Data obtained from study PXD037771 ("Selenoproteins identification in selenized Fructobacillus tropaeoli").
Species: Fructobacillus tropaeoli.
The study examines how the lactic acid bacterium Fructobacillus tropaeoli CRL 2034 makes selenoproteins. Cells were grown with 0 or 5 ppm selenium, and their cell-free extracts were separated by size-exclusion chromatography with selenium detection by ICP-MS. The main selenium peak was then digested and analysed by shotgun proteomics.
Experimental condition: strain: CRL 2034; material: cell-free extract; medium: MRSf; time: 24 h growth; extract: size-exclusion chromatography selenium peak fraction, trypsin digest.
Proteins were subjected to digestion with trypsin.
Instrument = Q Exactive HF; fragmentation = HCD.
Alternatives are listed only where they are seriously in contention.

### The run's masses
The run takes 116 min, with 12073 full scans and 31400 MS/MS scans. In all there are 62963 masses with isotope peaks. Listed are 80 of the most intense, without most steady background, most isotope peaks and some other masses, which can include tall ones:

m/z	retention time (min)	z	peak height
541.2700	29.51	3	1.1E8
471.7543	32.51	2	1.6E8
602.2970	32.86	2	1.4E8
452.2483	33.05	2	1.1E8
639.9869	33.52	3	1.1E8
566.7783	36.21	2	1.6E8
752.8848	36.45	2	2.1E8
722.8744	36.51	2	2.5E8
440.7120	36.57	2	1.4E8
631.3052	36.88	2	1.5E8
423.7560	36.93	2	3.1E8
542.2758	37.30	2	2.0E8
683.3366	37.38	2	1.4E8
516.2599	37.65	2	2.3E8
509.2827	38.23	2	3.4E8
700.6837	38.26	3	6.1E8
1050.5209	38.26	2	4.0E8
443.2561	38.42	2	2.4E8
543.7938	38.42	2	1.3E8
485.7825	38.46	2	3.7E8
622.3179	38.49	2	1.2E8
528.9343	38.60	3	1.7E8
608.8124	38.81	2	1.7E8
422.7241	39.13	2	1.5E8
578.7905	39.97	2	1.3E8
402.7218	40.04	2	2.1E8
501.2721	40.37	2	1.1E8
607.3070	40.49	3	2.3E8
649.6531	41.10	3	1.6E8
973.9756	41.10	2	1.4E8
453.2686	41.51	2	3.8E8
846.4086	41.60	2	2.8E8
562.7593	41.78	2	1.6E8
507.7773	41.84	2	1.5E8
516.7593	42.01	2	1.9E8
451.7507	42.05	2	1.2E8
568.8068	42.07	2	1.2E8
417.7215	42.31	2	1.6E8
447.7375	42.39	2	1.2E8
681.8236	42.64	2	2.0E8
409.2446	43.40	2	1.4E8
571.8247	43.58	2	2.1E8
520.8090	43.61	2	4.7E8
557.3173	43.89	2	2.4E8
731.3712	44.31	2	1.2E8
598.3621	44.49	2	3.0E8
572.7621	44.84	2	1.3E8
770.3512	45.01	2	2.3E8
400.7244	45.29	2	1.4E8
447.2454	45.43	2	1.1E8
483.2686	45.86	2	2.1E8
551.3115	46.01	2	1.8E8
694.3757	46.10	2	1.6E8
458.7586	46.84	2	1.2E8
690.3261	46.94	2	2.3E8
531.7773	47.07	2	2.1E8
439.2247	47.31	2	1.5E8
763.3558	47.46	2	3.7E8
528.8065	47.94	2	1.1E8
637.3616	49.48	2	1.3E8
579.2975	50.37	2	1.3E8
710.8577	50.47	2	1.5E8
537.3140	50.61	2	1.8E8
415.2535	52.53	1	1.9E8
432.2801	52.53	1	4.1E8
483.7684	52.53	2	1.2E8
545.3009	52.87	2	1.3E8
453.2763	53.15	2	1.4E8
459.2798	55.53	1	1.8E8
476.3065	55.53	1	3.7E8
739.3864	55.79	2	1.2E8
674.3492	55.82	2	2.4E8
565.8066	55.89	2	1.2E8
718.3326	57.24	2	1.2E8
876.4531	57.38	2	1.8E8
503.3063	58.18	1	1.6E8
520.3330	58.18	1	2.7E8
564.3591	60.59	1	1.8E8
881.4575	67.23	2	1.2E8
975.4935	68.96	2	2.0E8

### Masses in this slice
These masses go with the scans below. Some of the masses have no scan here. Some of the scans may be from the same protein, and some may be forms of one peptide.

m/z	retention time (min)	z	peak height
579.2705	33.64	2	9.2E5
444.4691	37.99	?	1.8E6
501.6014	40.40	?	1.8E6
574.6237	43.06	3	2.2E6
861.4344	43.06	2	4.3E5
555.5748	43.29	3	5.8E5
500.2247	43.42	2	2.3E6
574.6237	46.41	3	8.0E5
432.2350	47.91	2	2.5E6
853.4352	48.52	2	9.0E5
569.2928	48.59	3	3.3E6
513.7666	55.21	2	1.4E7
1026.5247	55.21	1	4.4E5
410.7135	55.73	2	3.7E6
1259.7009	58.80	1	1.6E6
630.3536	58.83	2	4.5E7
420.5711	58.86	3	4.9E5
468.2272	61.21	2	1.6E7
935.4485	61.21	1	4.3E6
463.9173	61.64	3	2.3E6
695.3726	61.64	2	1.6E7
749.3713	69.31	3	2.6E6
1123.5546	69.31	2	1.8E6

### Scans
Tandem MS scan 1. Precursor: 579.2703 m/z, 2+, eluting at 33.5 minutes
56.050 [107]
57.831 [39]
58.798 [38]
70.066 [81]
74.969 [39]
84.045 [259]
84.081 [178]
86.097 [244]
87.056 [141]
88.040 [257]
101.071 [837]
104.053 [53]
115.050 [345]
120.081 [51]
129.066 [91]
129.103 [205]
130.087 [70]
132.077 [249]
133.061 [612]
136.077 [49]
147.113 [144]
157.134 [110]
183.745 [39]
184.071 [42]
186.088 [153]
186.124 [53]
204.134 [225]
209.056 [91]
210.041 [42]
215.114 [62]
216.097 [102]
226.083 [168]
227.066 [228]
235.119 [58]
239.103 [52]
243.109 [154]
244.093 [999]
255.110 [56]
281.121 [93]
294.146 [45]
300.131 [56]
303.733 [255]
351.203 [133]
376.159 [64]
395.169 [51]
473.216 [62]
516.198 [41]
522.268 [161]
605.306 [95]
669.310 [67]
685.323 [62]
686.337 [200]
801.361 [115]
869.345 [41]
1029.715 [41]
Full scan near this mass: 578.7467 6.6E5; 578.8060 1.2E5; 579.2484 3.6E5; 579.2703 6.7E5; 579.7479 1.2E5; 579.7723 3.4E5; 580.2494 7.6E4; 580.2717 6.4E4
Putative IDs:
- DQIDGRPHGY, firm, 99%
Protein: Small ribosomal subunit protein uS14 (rpsN, A0A3F3H7H5)
Peak identities:
- 70.066: imm P
- 84.045: imm Q-NH3
- 86.097: imm L/I
- 88.040: a1
- 101.071: imm Q
- 136.077: imm Y
- 216.097: a2
- 226.083: b2-H2O
- 227.066: b2-NH3
- 239.103: y2
- 244.093: b2
- 376.159: y3
- 473.216: y4
- 669.310: y6-NH3
- 685.323: b6
- 686.337: y6
- 801.361: y7

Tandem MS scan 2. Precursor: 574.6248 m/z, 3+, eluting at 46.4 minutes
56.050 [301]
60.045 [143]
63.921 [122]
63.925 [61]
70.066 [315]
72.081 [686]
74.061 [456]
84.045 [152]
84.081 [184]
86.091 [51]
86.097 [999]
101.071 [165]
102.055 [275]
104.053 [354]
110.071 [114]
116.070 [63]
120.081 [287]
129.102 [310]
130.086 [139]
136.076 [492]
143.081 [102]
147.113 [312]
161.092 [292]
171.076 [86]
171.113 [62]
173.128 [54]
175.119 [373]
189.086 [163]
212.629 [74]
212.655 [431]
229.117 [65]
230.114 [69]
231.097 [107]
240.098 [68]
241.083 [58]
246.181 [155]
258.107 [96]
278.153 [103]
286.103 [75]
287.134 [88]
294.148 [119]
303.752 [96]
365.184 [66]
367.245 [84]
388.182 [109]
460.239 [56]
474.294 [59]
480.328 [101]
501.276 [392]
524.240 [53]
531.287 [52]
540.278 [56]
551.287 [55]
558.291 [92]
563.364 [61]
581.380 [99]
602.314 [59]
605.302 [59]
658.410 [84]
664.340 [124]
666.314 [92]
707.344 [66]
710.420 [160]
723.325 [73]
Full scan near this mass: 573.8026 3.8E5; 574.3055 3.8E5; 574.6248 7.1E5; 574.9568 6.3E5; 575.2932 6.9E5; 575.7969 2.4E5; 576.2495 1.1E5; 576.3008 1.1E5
Putative IDs:
- RPIITEASMAQTEM[+15.9949]K, fair, 70%
- RPIITEASM[+15.9949]AQTEMK, speculative, 25%
Too few site-determining ions to place the modification firmly.
Protein: Large ribosomal subunit protein uL23 (rplW, A0A3F3HBM4)
Peak identities, assuming the first:
- 60.045: imm S
- 70.066: imm P
- 74.061: y1++
- 84.045: imm E-H2O
- 84.081: imm K-NH3
- 86.097: imm L/I
- 101.071: imm Q
- 102.055: imm E
- 104.053: imm M
- 129.102: y1-H2O
- 130.086: y1-NH3
- 147.113: y1
- 175.119: b3-H2O++
- 294.148: y2
- 367.245: b3
- 460.239: y4-CH4SO
- 480.328: b4
- 524.240: y4
- 563.364: b5-H2O
- 581.380: b5
- 710.420: b6
- 723.325: y6

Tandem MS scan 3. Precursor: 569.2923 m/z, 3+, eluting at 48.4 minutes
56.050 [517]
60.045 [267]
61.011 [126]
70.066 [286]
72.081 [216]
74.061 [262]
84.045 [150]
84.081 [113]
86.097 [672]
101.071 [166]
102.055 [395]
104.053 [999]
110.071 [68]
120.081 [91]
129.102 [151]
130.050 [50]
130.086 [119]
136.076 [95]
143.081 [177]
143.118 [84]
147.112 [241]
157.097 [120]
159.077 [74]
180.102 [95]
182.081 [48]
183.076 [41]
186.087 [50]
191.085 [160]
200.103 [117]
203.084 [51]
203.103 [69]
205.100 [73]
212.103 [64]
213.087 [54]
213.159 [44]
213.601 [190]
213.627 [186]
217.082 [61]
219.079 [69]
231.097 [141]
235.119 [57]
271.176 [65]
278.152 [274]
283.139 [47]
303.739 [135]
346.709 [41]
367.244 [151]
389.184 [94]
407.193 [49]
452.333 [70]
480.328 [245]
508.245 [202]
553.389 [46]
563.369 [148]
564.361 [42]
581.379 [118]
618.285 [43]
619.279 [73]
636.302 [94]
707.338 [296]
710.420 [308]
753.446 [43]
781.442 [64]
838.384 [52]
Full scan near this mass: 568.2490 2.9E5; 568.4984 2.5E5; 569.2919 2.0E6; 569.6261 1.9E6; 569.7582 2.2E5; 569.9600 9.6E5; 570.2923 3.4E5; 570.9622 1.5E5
Putative IDs:
- RPIITEASMAQTEMK, firm, 99%
Protein: Large ribosomal subunit protein uL23 (rplW, A0A3F3HBM4)
Peak identities:
- 60.045: imm S
- 70.066: imm P
- 74.061: y1++
- 84.045: imm E-H2O
- 84.081: imm K-NH3
- 86.097: imm L/I
- 101.071: imm Q
- 102.055: imm E
- 104.053: imm M
- 129.102: y1-H2O
- 130.086: y1-NH3
- 147.112: y1
- 159.077: AS internal
- 191.085: SM-CO internal
- 200.103: AQ internal
- 203.084: MA internal
- 203.103: TE-CO internal
- 213.087: TE-H2O internal
- 219.079: SM internal
- 231.097: TE internal
- 278.152: y2
- 346.709: b6-H2O++
- 367.244: b3
- 389.184: y3-H2O
- 407.193: y3
- 452.333: a4
- 480.328: b4
- 508.245: y4
- 563.369: b5-H2O
- 581.379: b5
- 618.285: y5-H2O
- 619.279: y5-NH3
- 636.302: y5
- 707.338: y6
- 710.420: b6
- 781.442: b7
- 838.384: y7

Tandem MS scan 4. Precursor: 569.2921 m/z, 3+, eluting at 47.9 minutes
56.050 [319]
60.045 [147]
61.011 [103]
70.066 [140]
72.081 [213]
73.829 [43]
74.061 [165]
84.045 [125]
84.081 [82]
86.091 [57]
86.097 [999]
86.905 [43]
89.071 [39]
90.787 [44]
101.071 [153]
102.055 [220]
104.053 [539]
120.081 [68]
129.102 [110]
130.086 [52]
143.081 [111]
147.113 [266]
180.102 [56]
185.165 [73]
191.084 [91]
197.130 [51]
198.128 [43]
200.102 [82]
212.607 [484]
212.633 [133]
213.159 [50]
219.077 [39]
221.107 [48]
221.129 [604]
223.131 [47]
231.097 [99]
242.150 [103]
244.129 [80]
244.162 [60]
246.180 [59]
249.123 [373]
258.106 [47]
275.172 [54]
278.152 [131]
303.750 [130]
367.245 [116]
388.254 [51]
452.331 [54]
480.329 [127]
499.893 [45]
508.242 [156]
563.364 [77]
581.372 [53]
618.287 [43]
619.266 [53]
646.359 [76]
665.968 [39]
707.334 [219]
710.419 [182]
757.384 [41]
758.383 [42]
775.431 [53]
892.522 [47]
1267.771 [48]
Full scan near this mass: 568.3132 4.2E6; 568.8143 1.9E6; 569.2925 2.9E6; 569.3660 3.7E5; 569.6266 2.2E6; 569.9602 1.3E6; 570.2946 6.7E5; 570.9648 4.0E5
The same precursor as scan 3 and at about the same time. The peaks in common include scan 3's b4, b5, b6, y1, y1++, y2, y4 and y6.
Putative IDs:
- RPIITEASMAQTEMK, firm, 99%
Protein: Large ribosomal subunit protein uL23 (rplW, A0A3F3HBM4)
Peak identities:
- 60.045: imm S
- 70.066: imm P
- 74.061: y1++
- 84.045: imm E-H2O
- 84.081: imm K-NH3
- 86.097: imm L/I
- 101.071: imm Q
- 102.055: imm E
- 104.053: imm M
- 129.102: y1-H2O
- 130.086: y1-NH3
- 147.113: y1
- 278.152: y2
- 367.245: b3
- 452.331: a4
- 480.329: b4
- 508.242: y4
- 563.364: b5-H2O
- 581.372: b5
- 618.287: y5-H2O
- 619.266: y5-NH3
- 707.334: y6
- 710.419: b6

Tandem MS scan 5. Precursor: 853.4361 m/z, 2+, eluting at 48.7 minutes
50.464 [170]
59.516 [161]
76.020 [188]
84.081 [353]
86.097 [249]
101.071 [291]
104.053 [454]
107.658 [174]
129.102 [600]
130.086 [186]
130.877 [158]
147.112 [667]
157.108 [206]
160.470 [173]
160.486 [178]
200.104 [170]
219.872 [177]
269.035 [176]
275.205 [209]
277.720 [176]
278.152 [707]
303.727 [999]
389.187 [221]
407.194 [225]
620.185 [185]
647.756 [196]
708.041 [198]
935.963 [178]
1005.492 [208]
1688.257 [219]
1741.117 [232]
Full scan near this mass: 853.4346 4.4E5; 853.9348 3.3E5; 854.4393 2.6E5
The same neutral mass as scan 3, in a different charge state and at about the same time. Shared peaks include scan 3's y1, y2 and y3.
Putative IDs:
- RPIITEASMAQTEMK, tentative, 60%
Protein: Large ribosomal subunit protein uL23 (rplW, A0A3F3HBM4), if the peptide is right
Peak identities:
- 84.081: imm K-NH3
- 86.097: imm L/I
- 101.071: imm Q
- 104.053: imm M
- 129.102: y1-H2O
- 130.086: y1-NH3
- 147.112: y1
- 278.152: y2
- 389.187: y3-H2O
- 407.194: y3

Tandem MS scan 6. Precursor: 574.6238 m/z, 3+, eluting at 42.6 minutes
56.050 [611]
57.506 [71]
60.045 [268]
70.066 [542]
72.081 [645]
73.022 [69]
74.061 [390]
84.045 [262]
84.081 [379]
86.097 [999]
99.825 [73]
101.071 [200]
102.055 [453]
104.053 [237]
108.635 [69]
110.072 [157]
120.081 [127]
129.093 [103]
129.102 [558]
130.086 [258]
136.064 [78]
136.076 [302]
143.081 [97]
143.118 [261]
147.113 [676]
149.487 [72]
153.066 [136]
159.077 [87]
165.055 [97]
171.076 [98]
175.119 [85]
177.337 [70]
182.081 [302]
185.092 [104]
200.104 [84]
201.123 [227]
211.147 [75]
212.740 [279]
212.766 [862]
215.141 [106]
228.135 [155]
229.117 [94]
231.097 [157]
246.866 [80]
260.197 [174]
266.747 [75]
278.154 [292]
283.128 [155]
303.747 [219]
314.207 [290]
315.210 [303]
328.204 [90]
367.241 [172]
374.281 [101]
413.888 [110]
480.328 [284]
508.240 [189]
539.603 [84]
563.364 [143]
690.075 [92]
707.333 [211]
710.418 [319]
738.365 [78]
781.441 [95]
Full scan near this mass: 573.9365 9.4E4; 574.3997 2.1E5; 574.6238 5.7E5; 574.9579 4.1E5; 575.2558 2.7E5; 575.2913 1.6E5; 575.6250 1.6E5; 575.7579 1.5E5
Against scan 3, the neutral mass is about 15.99 Da heavier. The peaks in common include that scan's b3, b4, b6, y1, y1++, y2, y4 and y6.
Putative IDs:
- RPIITEASM[+15.9949]AQTEMK, firm, 99%
Protein: Large ribosomal subunit protein uL23 (rplW, A0A3F3HBM4)
Peak identities:
- 60.045: imm S
- 70.066: imm P
- 74.061: y1++
- 84.045: imm E-H2O
- 84.081: imm K-NH3
- 86.097: imm L/I
- 101.071: imm Q
- 102.055: imm E
- 104.053: imm M
- 129.102: y1-H2O
- 130.086: y1-NH3
- 147.113: y1
- 175.119: b3-H2O++
- 278.154: y2
- 367.241: b3
- 480.328: b4
- 508.240: y4
- 563.364: b5-H2O
- 707.333: y6
- 710.418: b6

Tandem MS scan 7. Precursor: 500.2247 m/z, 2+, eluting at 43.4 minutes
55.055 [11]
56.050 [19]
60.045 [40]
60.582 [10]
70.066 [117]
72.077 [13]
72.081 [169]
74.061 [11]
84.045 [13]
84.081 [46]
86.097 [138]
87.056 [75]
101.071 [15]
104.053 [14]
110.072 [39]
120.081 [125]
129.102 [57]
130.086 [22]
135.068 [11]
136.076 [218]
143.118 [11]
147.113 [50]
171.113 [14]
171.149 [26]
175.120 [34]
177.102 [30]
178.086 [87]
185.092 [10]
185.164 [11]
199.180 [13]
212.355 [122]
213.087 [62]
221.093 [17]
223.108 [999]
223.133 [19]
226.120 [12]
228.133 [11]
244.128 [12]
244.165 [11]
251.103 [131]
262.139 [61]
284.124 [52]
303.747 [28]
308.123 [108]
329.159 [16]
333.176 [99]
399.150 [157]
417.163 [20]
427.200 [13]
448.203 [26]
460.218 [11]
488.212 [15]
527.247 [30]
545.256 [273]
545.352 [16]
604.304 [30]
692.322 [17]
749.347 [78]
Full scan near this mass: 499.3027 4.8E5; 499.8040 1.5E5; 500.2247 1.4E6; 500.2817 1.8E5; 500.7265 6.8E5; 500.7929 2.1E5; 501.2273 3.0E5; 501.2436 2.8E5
Putative IDs:
- SYGFPDADK, firm, 99%
Protein: Orotate phosphoribosyltransferase (pyrE, A0A3F3H3H5)
Peak identities:
- 60.045: a1
- 70.066: imm P
- 84.081: imm K-NH3
- 120.081: imm F
- 129.102: y1-H2O
- 130.086: y1-NH3
- 136.076: imm Y
- 147.113: y1
- 185.092: PD-CO internal
- 213.087: PD internal
- 221.093: YG internal
- 223.108: a2
- 244.128: y2-H2O
- 251.103: b2
- 262.139: y2
- 284.124: PDA internal
- 308.123: b3
- 333.176: y3
- 399.150: PDAD internal
- 448.203: y4
- 527.247: y5-H2O
- 545.256: y5
- 692.322: y6
- 749.347: y7

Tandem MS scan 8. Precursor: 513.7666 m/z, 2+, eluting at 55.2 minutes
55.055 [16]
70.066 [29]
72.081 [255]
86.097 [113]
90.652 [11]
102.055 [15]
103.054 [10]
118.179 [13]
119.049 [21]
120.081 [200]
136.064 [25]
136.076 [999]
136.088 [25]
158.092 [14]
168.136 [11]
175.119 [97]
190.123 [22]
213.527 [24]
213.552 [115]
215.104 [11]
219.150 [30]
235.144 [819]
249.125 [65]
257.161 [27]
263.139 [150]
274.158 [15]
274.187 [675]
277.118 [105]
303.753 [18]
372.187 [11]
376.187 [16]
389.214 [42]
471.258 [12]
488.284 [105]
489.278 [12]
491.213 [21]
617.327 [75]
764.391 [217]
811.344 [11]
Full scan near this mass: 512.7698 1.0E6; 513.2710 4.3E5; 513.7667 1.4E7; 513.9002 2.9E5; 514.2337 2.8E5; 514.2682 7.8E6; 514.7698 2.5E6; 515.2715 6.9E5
Putative IDs:
- YVFEVDVR, firm, 99%
Protein: Large ribosomal subunit protein uL23 (rplW, A0A3F3HBM4)
Peak identities:
- 72.081: imm V
- 102.055: imm E
- 120.081: imm F
- 136.076: imm Y
- 158.092: y1-NH3
- 175.119: y1
- 215.104: VD internal
- 235.144: a2
- 249.125: FE-CO internal
- 257.161: y2-NH3
- 263.139: b2
- 274.187: y2
- 277.118: FE internal
- 372.187: y3-NH3
- 376.187: VFE internal
- 389.214: y3
- 471.258: y4-NH3
- 488.284: y4
- 491.213: FEVD internal
- 617.327: y5
- 764.391: y6

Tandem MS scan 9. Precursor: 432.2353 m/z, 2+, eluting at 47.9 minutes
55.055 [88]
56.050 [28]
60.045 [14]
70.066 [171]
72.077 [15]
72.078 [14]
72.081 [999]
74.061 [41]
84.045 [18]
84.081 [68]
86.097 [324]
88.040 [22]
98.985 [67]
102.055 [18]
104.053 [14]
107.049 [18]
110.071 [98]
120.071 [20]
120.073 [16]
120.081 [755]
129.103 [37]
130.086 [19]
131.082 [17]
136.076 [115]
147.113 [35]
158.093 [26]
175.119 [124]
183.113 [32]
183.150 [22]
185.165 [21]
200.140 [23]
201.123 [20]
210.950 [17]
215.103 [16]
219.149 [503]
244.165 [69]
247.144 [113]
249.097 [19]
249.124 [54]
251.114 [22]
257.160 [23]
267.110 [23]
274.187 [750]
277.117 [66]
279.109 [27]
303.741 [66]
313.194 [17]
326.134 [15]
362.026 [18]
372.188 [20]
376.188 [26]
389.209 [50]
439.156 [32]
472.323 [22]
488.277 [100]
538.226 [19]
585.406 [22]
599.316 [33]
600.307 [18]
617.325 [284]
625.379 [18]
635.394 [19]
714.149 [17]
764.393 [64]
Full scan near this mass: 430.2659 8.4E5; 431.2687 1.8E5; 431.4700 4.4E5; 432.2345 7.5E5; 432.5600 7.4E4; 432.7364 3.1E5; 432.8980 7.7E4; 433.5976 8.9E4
Compared with scan 8, this peptide measures about 163.06 Da lighter. Shared peaks include that scan's y1, y2, y5 and y6.
Putative IDs:
- VFEVDVR, firm, 99%
Protein: Large ribosomal subunit protein uL23 (rplW, A0A3F3HBM4)
Peak identities:
- 72.081: imm V
- 84.045: imm E-H2O
- 88.040: imm D
- 102.055: imm E
- 120.081: imm F
- 158.093: y1-NH3
- 175.119: y1
- 215.103: VD internal
- 219.149: a2
- 247.144: b2
- 249.124: FE-CO internal
- 257.160: y2-NH3
- 274.187: y2
- 277.117: FE internal
- 372.188: y3-NH3
- 376.188: b3
- 599.316: y5-H2O
- 617.325: y5
- 764.393: y6

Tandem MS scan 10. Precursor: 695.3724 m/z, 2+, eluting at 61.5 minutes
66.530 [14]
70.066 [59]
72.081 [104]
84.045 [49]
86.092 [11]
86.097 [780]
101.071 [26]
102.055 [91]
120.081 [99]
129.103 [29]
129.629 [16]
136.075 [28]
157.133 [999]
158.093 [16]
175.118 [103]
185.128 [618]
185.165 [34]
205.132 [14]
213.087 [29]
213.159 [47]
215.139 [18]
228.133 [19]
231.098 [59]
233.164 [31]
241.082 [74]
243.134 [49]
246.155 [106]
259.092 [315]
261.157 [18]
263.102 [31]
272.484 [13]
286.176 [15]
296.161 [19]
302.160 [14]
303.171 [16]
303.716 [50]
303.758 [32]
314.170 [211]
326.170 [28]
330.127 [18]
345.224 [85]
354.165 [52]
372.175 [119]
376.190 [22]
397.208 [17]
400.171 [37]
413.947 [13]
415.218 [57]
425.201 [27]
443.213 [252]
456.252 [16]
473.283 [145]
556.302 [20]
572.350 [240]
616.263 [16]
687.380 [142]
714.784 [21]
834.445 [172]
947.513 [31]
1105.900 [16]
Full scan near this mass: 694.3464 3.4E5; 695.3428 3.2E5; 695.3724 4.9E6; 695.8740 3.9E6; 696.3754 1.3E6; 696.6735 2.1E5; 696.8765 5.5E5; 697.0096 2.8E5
Putative IDs:
- AIEEIFDVQVAR, firm, 99%
Protein: Large ribosomal subunit protein uL23 (rplW, A0A3F3HBM4)
Peak identities:
- 72.081: imm V
- 84.045: imm E-H2O
- 86.097: imm L/I
- 101.071: imm Q
- 102.055: imm E
- 120.081: imm F
- 157.133: a2
- 158.093: y1-NH3
- 175.118: y1
- 185.128: b2
- 215.139: IE-CO internal
- 228.133: VQ internal
- 231.098: EE-CO internal
- 233.164: IF-CO internal
- 241.082: EE-H2O internal
- 243.134: IE internal
- 246.155: y2
- 259.092: EE internal
- 261.157: IF internal
- 263.102: FD internal
- 286.176: a3
- 296.161: b3-H2O
- 314.170: b3
- 345.224: y3
- 354.165: IEE-H2O internal
- 372.175: IEE internal
- 415.218: a4
- 425.201: b4-H2O
- 443.213: b4
- 456.252: y4-NH3
- 473.283: y4
- 556.302: b5
- 572.350: y5
- 687.380: y6
- 834.445: y7

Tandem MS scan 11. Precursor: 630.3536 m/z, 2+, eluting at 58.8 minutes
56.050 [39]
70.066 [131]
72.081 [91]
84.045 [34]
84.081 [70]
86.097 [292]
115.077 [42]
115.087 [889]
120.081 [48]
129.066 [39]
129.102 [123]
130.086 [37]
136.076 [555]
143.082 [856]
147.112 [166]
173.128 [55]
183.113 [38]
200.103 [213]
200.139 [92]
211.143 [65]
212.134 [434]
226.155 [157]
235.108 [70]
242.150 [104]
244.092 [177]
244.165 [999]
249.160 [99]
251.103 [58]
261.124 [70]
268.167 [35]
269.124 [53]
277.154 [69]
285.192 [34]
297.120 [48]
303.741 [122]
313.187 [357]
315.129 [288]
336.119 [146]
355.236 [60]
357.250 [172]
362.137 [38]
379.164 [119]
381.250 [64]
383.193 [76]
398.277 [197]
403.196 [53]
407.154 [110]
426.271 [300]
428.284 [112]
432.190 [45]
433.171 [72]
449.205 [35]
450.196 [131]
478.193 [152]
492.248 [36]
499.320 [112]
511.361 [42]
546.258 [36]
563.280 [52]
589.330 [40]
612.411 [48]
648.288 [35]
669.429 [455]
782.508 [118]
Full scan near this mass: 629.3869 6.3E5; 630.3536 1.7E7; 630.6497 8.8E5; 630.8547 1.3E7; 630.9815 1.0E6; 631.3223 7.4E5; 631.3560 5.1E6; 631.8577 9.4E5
Putative IDs:
- AAGDYIGLAALPK, firm, 99%
Protein: Small ribosomal subunit protein uS14 (rpsN, A0A3F3H7H5)
Peak identities:
- 70.066: imm P
- 84.081: imm K-NH3
- 86.097: imm L/I
- 115.087: a2
- 129.066: AG internal
- 129.102: y1-H2O
- 130.086: y1-NH3
- 136.076: imm Y
- 143.082: b2
- 147.112: y1
- 200.103: b3
- 211.143: LP internal
- 226.155: y2-H2O
- 242.150: GLA internal
- 244.092: AGD internal
- 244.165: y2
- 249.160: YI-CO internal
- 277.154: YI internal
- 297.120: b4-H2O
- 313.187: GLAA internal
- 315.129: b4
- 336.119: GDY internal
- 355.236: IGLA internal
- 357.250: y3
- 407.154: AGDY internal
- 428.284: y4
- 449.205: GDYI internal
- 450.196: a5
- 478.193: b5
- 499.320: y5
- 612.411: y6
- 648.288: b7
- 669.429: y7
- 782.508: y8

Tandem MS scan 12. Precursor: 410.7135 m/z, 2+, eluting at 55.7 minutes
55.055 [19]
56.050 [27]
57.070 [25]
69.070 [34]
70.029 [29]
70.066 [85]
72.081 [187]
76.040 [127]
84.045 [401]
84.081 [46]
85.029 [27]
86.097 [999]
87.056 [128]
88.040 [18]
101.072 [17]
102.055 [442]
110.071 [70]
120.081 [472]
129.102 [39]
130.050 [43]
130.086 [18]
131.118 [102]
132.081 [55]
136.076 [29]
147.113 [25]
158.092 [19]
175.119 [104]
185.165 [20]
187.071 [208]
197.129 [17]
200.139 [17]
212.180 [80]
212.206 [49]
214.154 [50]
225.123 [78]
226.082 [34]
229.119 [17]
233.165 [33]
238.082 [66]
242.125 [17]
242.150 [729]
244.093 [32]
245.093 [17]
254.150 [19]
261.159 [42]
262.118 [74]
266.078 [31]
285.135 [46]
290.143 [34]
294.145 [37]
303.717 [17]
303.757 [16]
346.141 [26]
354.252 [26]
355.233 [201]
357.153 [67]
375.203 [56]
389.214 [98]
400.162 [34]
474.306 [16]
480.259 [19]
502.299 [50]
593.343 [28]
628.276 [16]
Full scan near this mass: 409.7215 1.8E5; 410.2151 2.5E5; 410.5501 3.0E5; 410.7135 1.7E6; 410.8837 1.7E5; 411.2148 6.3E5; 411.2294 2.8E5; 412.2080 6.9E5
Putative IDs:
- IQIFNEG, fair, 80%
Protein: Large ribosomal subunit protein uL23 (rplW, A0A3F3HBM4), if the peptide is right
Peak identities:
- 76.040: y1
- 84.045: imm E-H2O
- 86.097: imm L/I
- 87.056: imm N
- 101.072: imm Q
- 102.055: imm E
- 120.081: imm F
- 187.071: y2-H2O
- 214.154: a2
- 225.123: b2-NH3
- 226.082: NE-H2O internal
- 233.165: IF-CO internal
- 242.150: b2
- 244.093: NE internal
- 261.159: IF internal
- 262.118: FN internal
- 355.233: b3
- 375.203: IFN internal
- 474.306: a4
- 502.299: b4

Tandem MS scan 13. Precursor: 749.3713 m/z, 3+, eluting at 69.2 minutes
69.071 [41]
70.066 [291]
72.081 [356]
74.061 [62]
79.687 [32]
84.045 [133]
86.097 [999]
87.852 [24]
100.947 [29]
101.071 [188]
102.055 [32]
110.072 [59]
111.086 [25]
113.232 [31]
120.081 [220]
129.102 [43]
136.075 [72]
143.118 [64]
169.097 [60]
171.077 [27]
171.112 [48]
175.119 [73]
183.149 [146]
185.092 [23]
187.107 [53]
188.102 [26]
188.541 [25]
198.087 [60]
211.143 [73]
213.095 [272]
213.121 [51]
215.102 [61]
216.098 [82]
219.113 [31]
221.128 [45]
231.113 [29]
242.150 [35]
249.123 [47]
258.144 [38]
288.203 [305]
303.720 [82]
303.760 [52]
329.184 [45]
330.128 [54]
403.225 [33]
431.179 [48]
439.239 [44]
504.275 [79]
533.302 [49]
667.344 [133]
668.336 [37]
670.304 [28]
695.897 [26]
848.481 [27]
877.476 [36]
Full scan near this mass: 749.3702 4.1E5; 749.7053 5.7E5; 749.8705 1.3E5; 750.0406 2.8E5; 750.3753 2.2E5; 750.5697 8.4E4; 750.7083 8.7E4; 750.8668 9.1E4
Putative IDs:
- VDDTFTFASGIQSPIYTDLR, good, 90%
Protein: Orotate phosphoribosyltransferase (pyrE, A0A3F3H3H5)
Peak identities:
- 70.066: imm P
- 72.081: imm V
- 74.061: imm T
- 84.045: imm Q-NH3
- 86.097: imm L/I
- 101.071: imm Q
- 120.081: imm F
- 136.075: imm Y
- 143.118: GI-CO internal
- 171.112: GI internal
- 175.119: y1
- 183.149: PI-CO internal
- 185.092: SP internal
- 187.107: a2
- 188.102: QS-CO internal
- 198.087: QS-H2O internal
- 211.143: PI internal
- 215.102: b2
- 216.098: QS internal
- 219.113: FA internal
- 221.128: TF-CO internal
- 231.113: TF-H2O internal
- 242.150: IQ internal
- 249.123: TF internal
- 258.144: SGI internal
- 288.203: y2
- 329.184: IQS internal
- 330.128: b3
- 403.225: y3
- 431.179: b4
- 439.239: y7++
- 504.275: y4
- 667.344: y5
- 877.476: y7

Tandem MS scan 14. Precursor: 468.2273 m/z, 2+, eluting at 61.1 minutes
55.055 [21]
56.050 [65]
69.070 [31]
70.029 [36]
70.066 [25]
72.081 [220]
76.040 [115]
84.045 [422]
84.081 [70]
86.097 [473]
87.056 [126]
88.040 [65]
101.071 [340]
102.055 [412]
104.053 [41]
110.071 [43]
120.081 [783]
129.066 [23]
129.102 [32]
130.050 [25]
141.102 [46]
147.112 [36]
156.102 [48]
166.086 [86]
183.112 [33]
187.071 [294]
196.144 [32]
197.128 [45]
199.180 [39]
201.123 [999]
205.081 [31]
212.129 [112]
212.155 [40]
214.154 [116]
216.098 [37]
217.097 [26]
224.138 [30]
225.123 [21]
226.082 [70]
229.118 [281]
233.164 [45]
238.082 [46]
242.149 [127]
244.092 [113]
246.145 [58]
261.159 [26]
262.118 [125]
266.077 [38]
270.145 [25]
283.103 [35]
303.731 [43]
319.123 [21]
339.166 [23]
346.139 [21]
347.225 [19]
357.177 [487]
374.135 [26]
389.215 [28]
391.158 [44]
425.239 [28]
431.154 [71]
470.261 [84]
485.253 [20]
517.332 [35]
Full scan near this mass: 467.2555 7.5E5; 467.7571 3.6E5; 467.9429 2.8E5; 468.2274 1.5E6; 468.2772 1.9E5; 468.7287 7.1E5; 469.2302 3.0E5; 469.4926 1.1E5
Putative IDs:
- DIQIFNEG, good, 95%
Protein: Large ribosomal subunit protein uL23 (rplW, A0A3F3HBM4)
Peak identities:
- 76.040: y1
- 84.045: imm E-H2O
- 86.097: imm L/I
- 87.056: imm N
- 88.040: a1
- 101.071: imm Q
- 102.055: imm E
- 120.081: imm F
- 187.071: y2-H2O
- 201.123: a2
- 205.081: y2
- 214.154: IQ-CO internal
- 216.098: NE-CO internal
- 226.082: NE-H2O internal
- 229.118: b2
- 233.164: IF-CO internal
- 242.149: IQ internal
- 244.092: NE internal
- 261.159: IF internal
- 262.118: FN internal
- 319.123: y3
- 339.166: b3-H2O
- 357.177: b3
- 389.215: QIF internal
- 391.158: FNE internal
- 470.261: b4

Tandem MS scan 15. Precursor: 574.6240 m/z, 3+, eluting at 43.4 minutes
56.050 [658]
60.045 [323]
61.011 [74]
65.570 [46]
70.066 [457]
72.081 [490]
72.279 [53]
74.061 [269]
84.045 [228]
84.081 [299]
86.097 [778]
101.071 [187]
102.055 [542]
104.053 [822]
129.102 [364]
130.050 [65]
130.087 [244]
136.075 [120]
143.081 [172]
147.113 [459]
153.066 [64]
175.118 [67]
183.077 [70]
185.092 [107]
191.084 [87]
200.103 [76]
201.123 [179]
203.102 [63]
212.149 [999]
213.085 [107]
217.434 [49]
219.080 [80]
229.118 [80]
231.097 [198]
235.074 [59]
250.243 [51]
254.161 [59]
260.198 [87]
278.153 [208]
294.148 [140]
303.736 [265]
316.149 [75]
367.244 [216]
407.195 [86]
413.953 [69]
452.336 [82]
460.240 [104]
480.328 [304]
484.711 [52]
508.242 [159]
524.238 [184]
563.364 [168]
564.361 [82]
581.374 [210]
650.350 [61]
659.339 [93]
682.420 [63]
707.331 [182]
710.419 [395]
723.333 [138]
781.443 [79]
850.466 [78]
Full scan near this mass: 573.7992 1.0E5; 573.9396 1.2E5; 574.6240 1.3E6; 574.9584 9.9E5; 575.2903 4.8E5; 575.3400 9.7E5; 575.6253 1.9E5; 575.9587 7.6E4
Same precursor as scan 6. The peaks in common include scan 6's b3, b4, b6, y1, y1++, y2, y4 and y6.
Putative IDs:
- RPIITEASM[+15.9949]AQTEMK, good, 90%
- RPIITEASMAQTEM[+15.9949]K, speculative, 10%
Too few site-determining ions to place the modification firmly.
Protein: Large ribosomal subunit protein uL23 (rplW, A0A3F3HBM4)
Peak identities, assuming the first:
- 60.045: imm S
- 70.066: imm P
- 74.061: y1++
- 84.045: imm E-H2O
- 84.081: imm K-NH3
- 86.097: imm L/I
- 101.071: imm Q
- 102.055: imm E
- 104.053: imm M
- 129.102: y1-H2O
- 130.087: y1-NH3
- 147.113: y1
- 175.118: b3-H2O++
- 191.084: M[+15.9949]A-CO internal
- 200.103: AQ internal
- 203.102: TE-CO internal
- 213.085: TE-H2O internal
- 219.080: M[+15.9949]A internal
- 231.097: TE internal
- 235.074: SM[+15.9949] internal
- 254.161: b2
- 278.153: y2
- 367.244: b3
- 407.195: y3
- 452.336: a4
- 480.328: b4
- 508.242: y4
- 563.364: b5-H2O
- 581.374: b5
- 682.420: a6
- 707.331: y6
- 710.419: b6

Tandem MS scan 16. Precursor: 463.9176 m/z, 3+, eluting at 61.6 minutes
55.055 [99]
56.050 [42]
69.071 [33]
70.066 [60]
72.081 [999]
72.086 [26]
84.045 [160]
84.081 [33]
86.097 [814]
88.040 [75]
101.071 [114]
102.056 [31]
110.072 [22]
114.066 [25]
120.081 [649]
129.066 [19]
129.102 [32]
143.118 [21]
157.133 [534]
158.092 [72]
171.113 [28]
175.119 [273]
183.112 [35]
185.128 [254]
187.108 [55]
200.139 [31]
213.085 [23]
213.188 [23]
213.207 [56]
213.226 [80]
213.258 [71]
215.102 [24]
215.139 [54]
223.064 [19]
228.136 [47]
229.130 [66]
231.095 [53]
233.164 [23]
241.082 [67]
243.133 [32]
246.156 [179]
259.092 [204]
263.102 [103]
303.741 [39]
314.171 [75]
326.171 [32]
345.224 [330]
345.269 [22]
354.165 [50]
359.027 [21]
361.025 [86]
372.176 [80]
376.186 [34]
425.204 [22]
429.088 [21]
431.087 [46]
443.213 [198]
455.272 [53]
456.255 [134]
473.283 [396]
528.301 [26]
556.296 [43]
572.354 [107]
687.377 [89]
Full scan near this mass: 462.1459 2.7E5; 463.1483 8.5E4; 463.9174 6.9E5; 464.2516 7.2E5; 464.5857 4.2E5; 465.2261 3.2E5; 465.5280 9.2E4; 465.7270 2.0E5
The same neutral mass as scan 10, at another charge and at about the same time. Shared peaks include scan 10's b4, b5, y1, y2, y3, y4, y5 and y6.
Putative IDs:
- AIEEIFDVQVAR, firm, 99%
Protein: Large ribosomal subunit protein uL23 (rplW, A0A3F3HBM4)
Peak identities:
- 72.081: imm V
- 84.045: imm E-H2O
- 86.097: imm L/I
- 88.040: imm D
- 101.071: imm Q
- 102.056: imm E
- 120.081: imm F
- 143.118: VA-CO internal
- 157.133: a2
- 158.092: y1-NH3
- 171.113: VA internal
- 175.119: y1
- 185.128: b2
- 187.108: DV-CO internal
- 200.139: VQ-CO internal
- 215.102: DV internal
- 215.139: IE-CO internal
- 228.136: VQ internal
- 229.130: y2-NH3
- 241.082: EE-H2O internal
- 243.133: IE internal
- 246.156: y2
- 259.092: EE internal
- 263.102: FD internal
- 314.171: b3
- 345.224: y3
- 354.165: IEE-H2O internal
- 372.176: IEE internal
- 376.186: IFD internal
- 425.204: b4-H2O
- 443.213: b4
- 455.272: y4-H2O
- 456.255: y4-NH3
- 473.283: y4
- 528.301: a5
- 556.296: b5
- 572.354: y5
- 687.377: y6

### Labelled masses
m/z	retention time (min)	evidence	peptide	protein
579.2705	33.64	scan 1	DQIDGRPHGY	rpsN
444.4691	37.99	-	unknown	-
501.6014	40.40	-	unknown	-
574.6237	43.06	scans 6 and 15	RPIITEASM[+15.9949]AQTEMK	rplW
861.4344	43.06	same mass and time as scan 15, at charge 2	RPIITEASM[+15.9949]AQTEMK (site uncertain)	rplW
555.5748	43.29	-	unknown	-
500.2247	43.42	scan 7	SYGFPDADK	pyrE
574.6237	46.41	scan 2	RPIITEASMAQTEM[+15.9949]K (site uncertain)	rplW
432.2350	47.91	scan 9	VFEVDVR	rplW
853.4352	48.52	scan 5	RPIITEASMAQTEMK (uncertain)	rplW, if the peptide is right
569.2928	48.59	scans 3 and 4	RPIITEASMAQTEMK	rplW
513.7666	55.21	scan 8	YVFEVDVR	rplW
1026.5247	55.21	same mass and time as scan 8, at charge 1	YVFEVDVR	rplW
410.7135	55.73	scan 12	IQIFNEG (uncertain)	rplW, if the peptide is right
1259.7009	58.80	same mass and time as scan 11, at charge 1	AAGDYIGLAALPK	rpsN
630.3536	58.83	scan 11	AAGDYIGLAALPK	rpsN
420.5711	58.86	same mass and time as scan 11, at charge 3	AAGDYIGLAALPK	rpsN
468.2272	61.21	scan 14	DIQIFNEG	rplW
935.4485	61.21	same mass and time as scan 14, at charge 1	DIQIFNEG	rplW
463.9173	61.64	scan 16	AIEEIFDVQVAR	rplW
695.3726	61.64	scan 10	AIEEIFDVQVAR	rplW
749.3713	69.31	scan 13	VDDTFTFASGIQSPIYTDLR	pyrE
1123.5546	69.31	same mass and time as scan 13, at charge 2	VDDTFTFASGIQSPIYTDLR	pyrE

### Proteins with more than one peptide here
- Scans 1 and 11: 2 peptides of Small ribosomal subunit protein uS14 (rpsN, A0A3F3H7H5). These scans cover residues 29-41 and 52-61 of its 89 residues.
- Scans 2, 3, 4, 6, 8, 9, 10, 14, 15 and 16: 5 peptides of Large ribosomal subunit protein uL23 (rplW, A0A3F3HBM4). These scans cover residues 9-23, 25-32, 41-52 and 88-95 of its 95 residues. Scans 5 and 12 may belong here too.
- Scans 7 and 13: 2 peptides of Orotate phosphoribosyltransferase (pyrE, A0A3F3H3H5). These scans cover residues 22-41 and 154-162 of its 211 residues.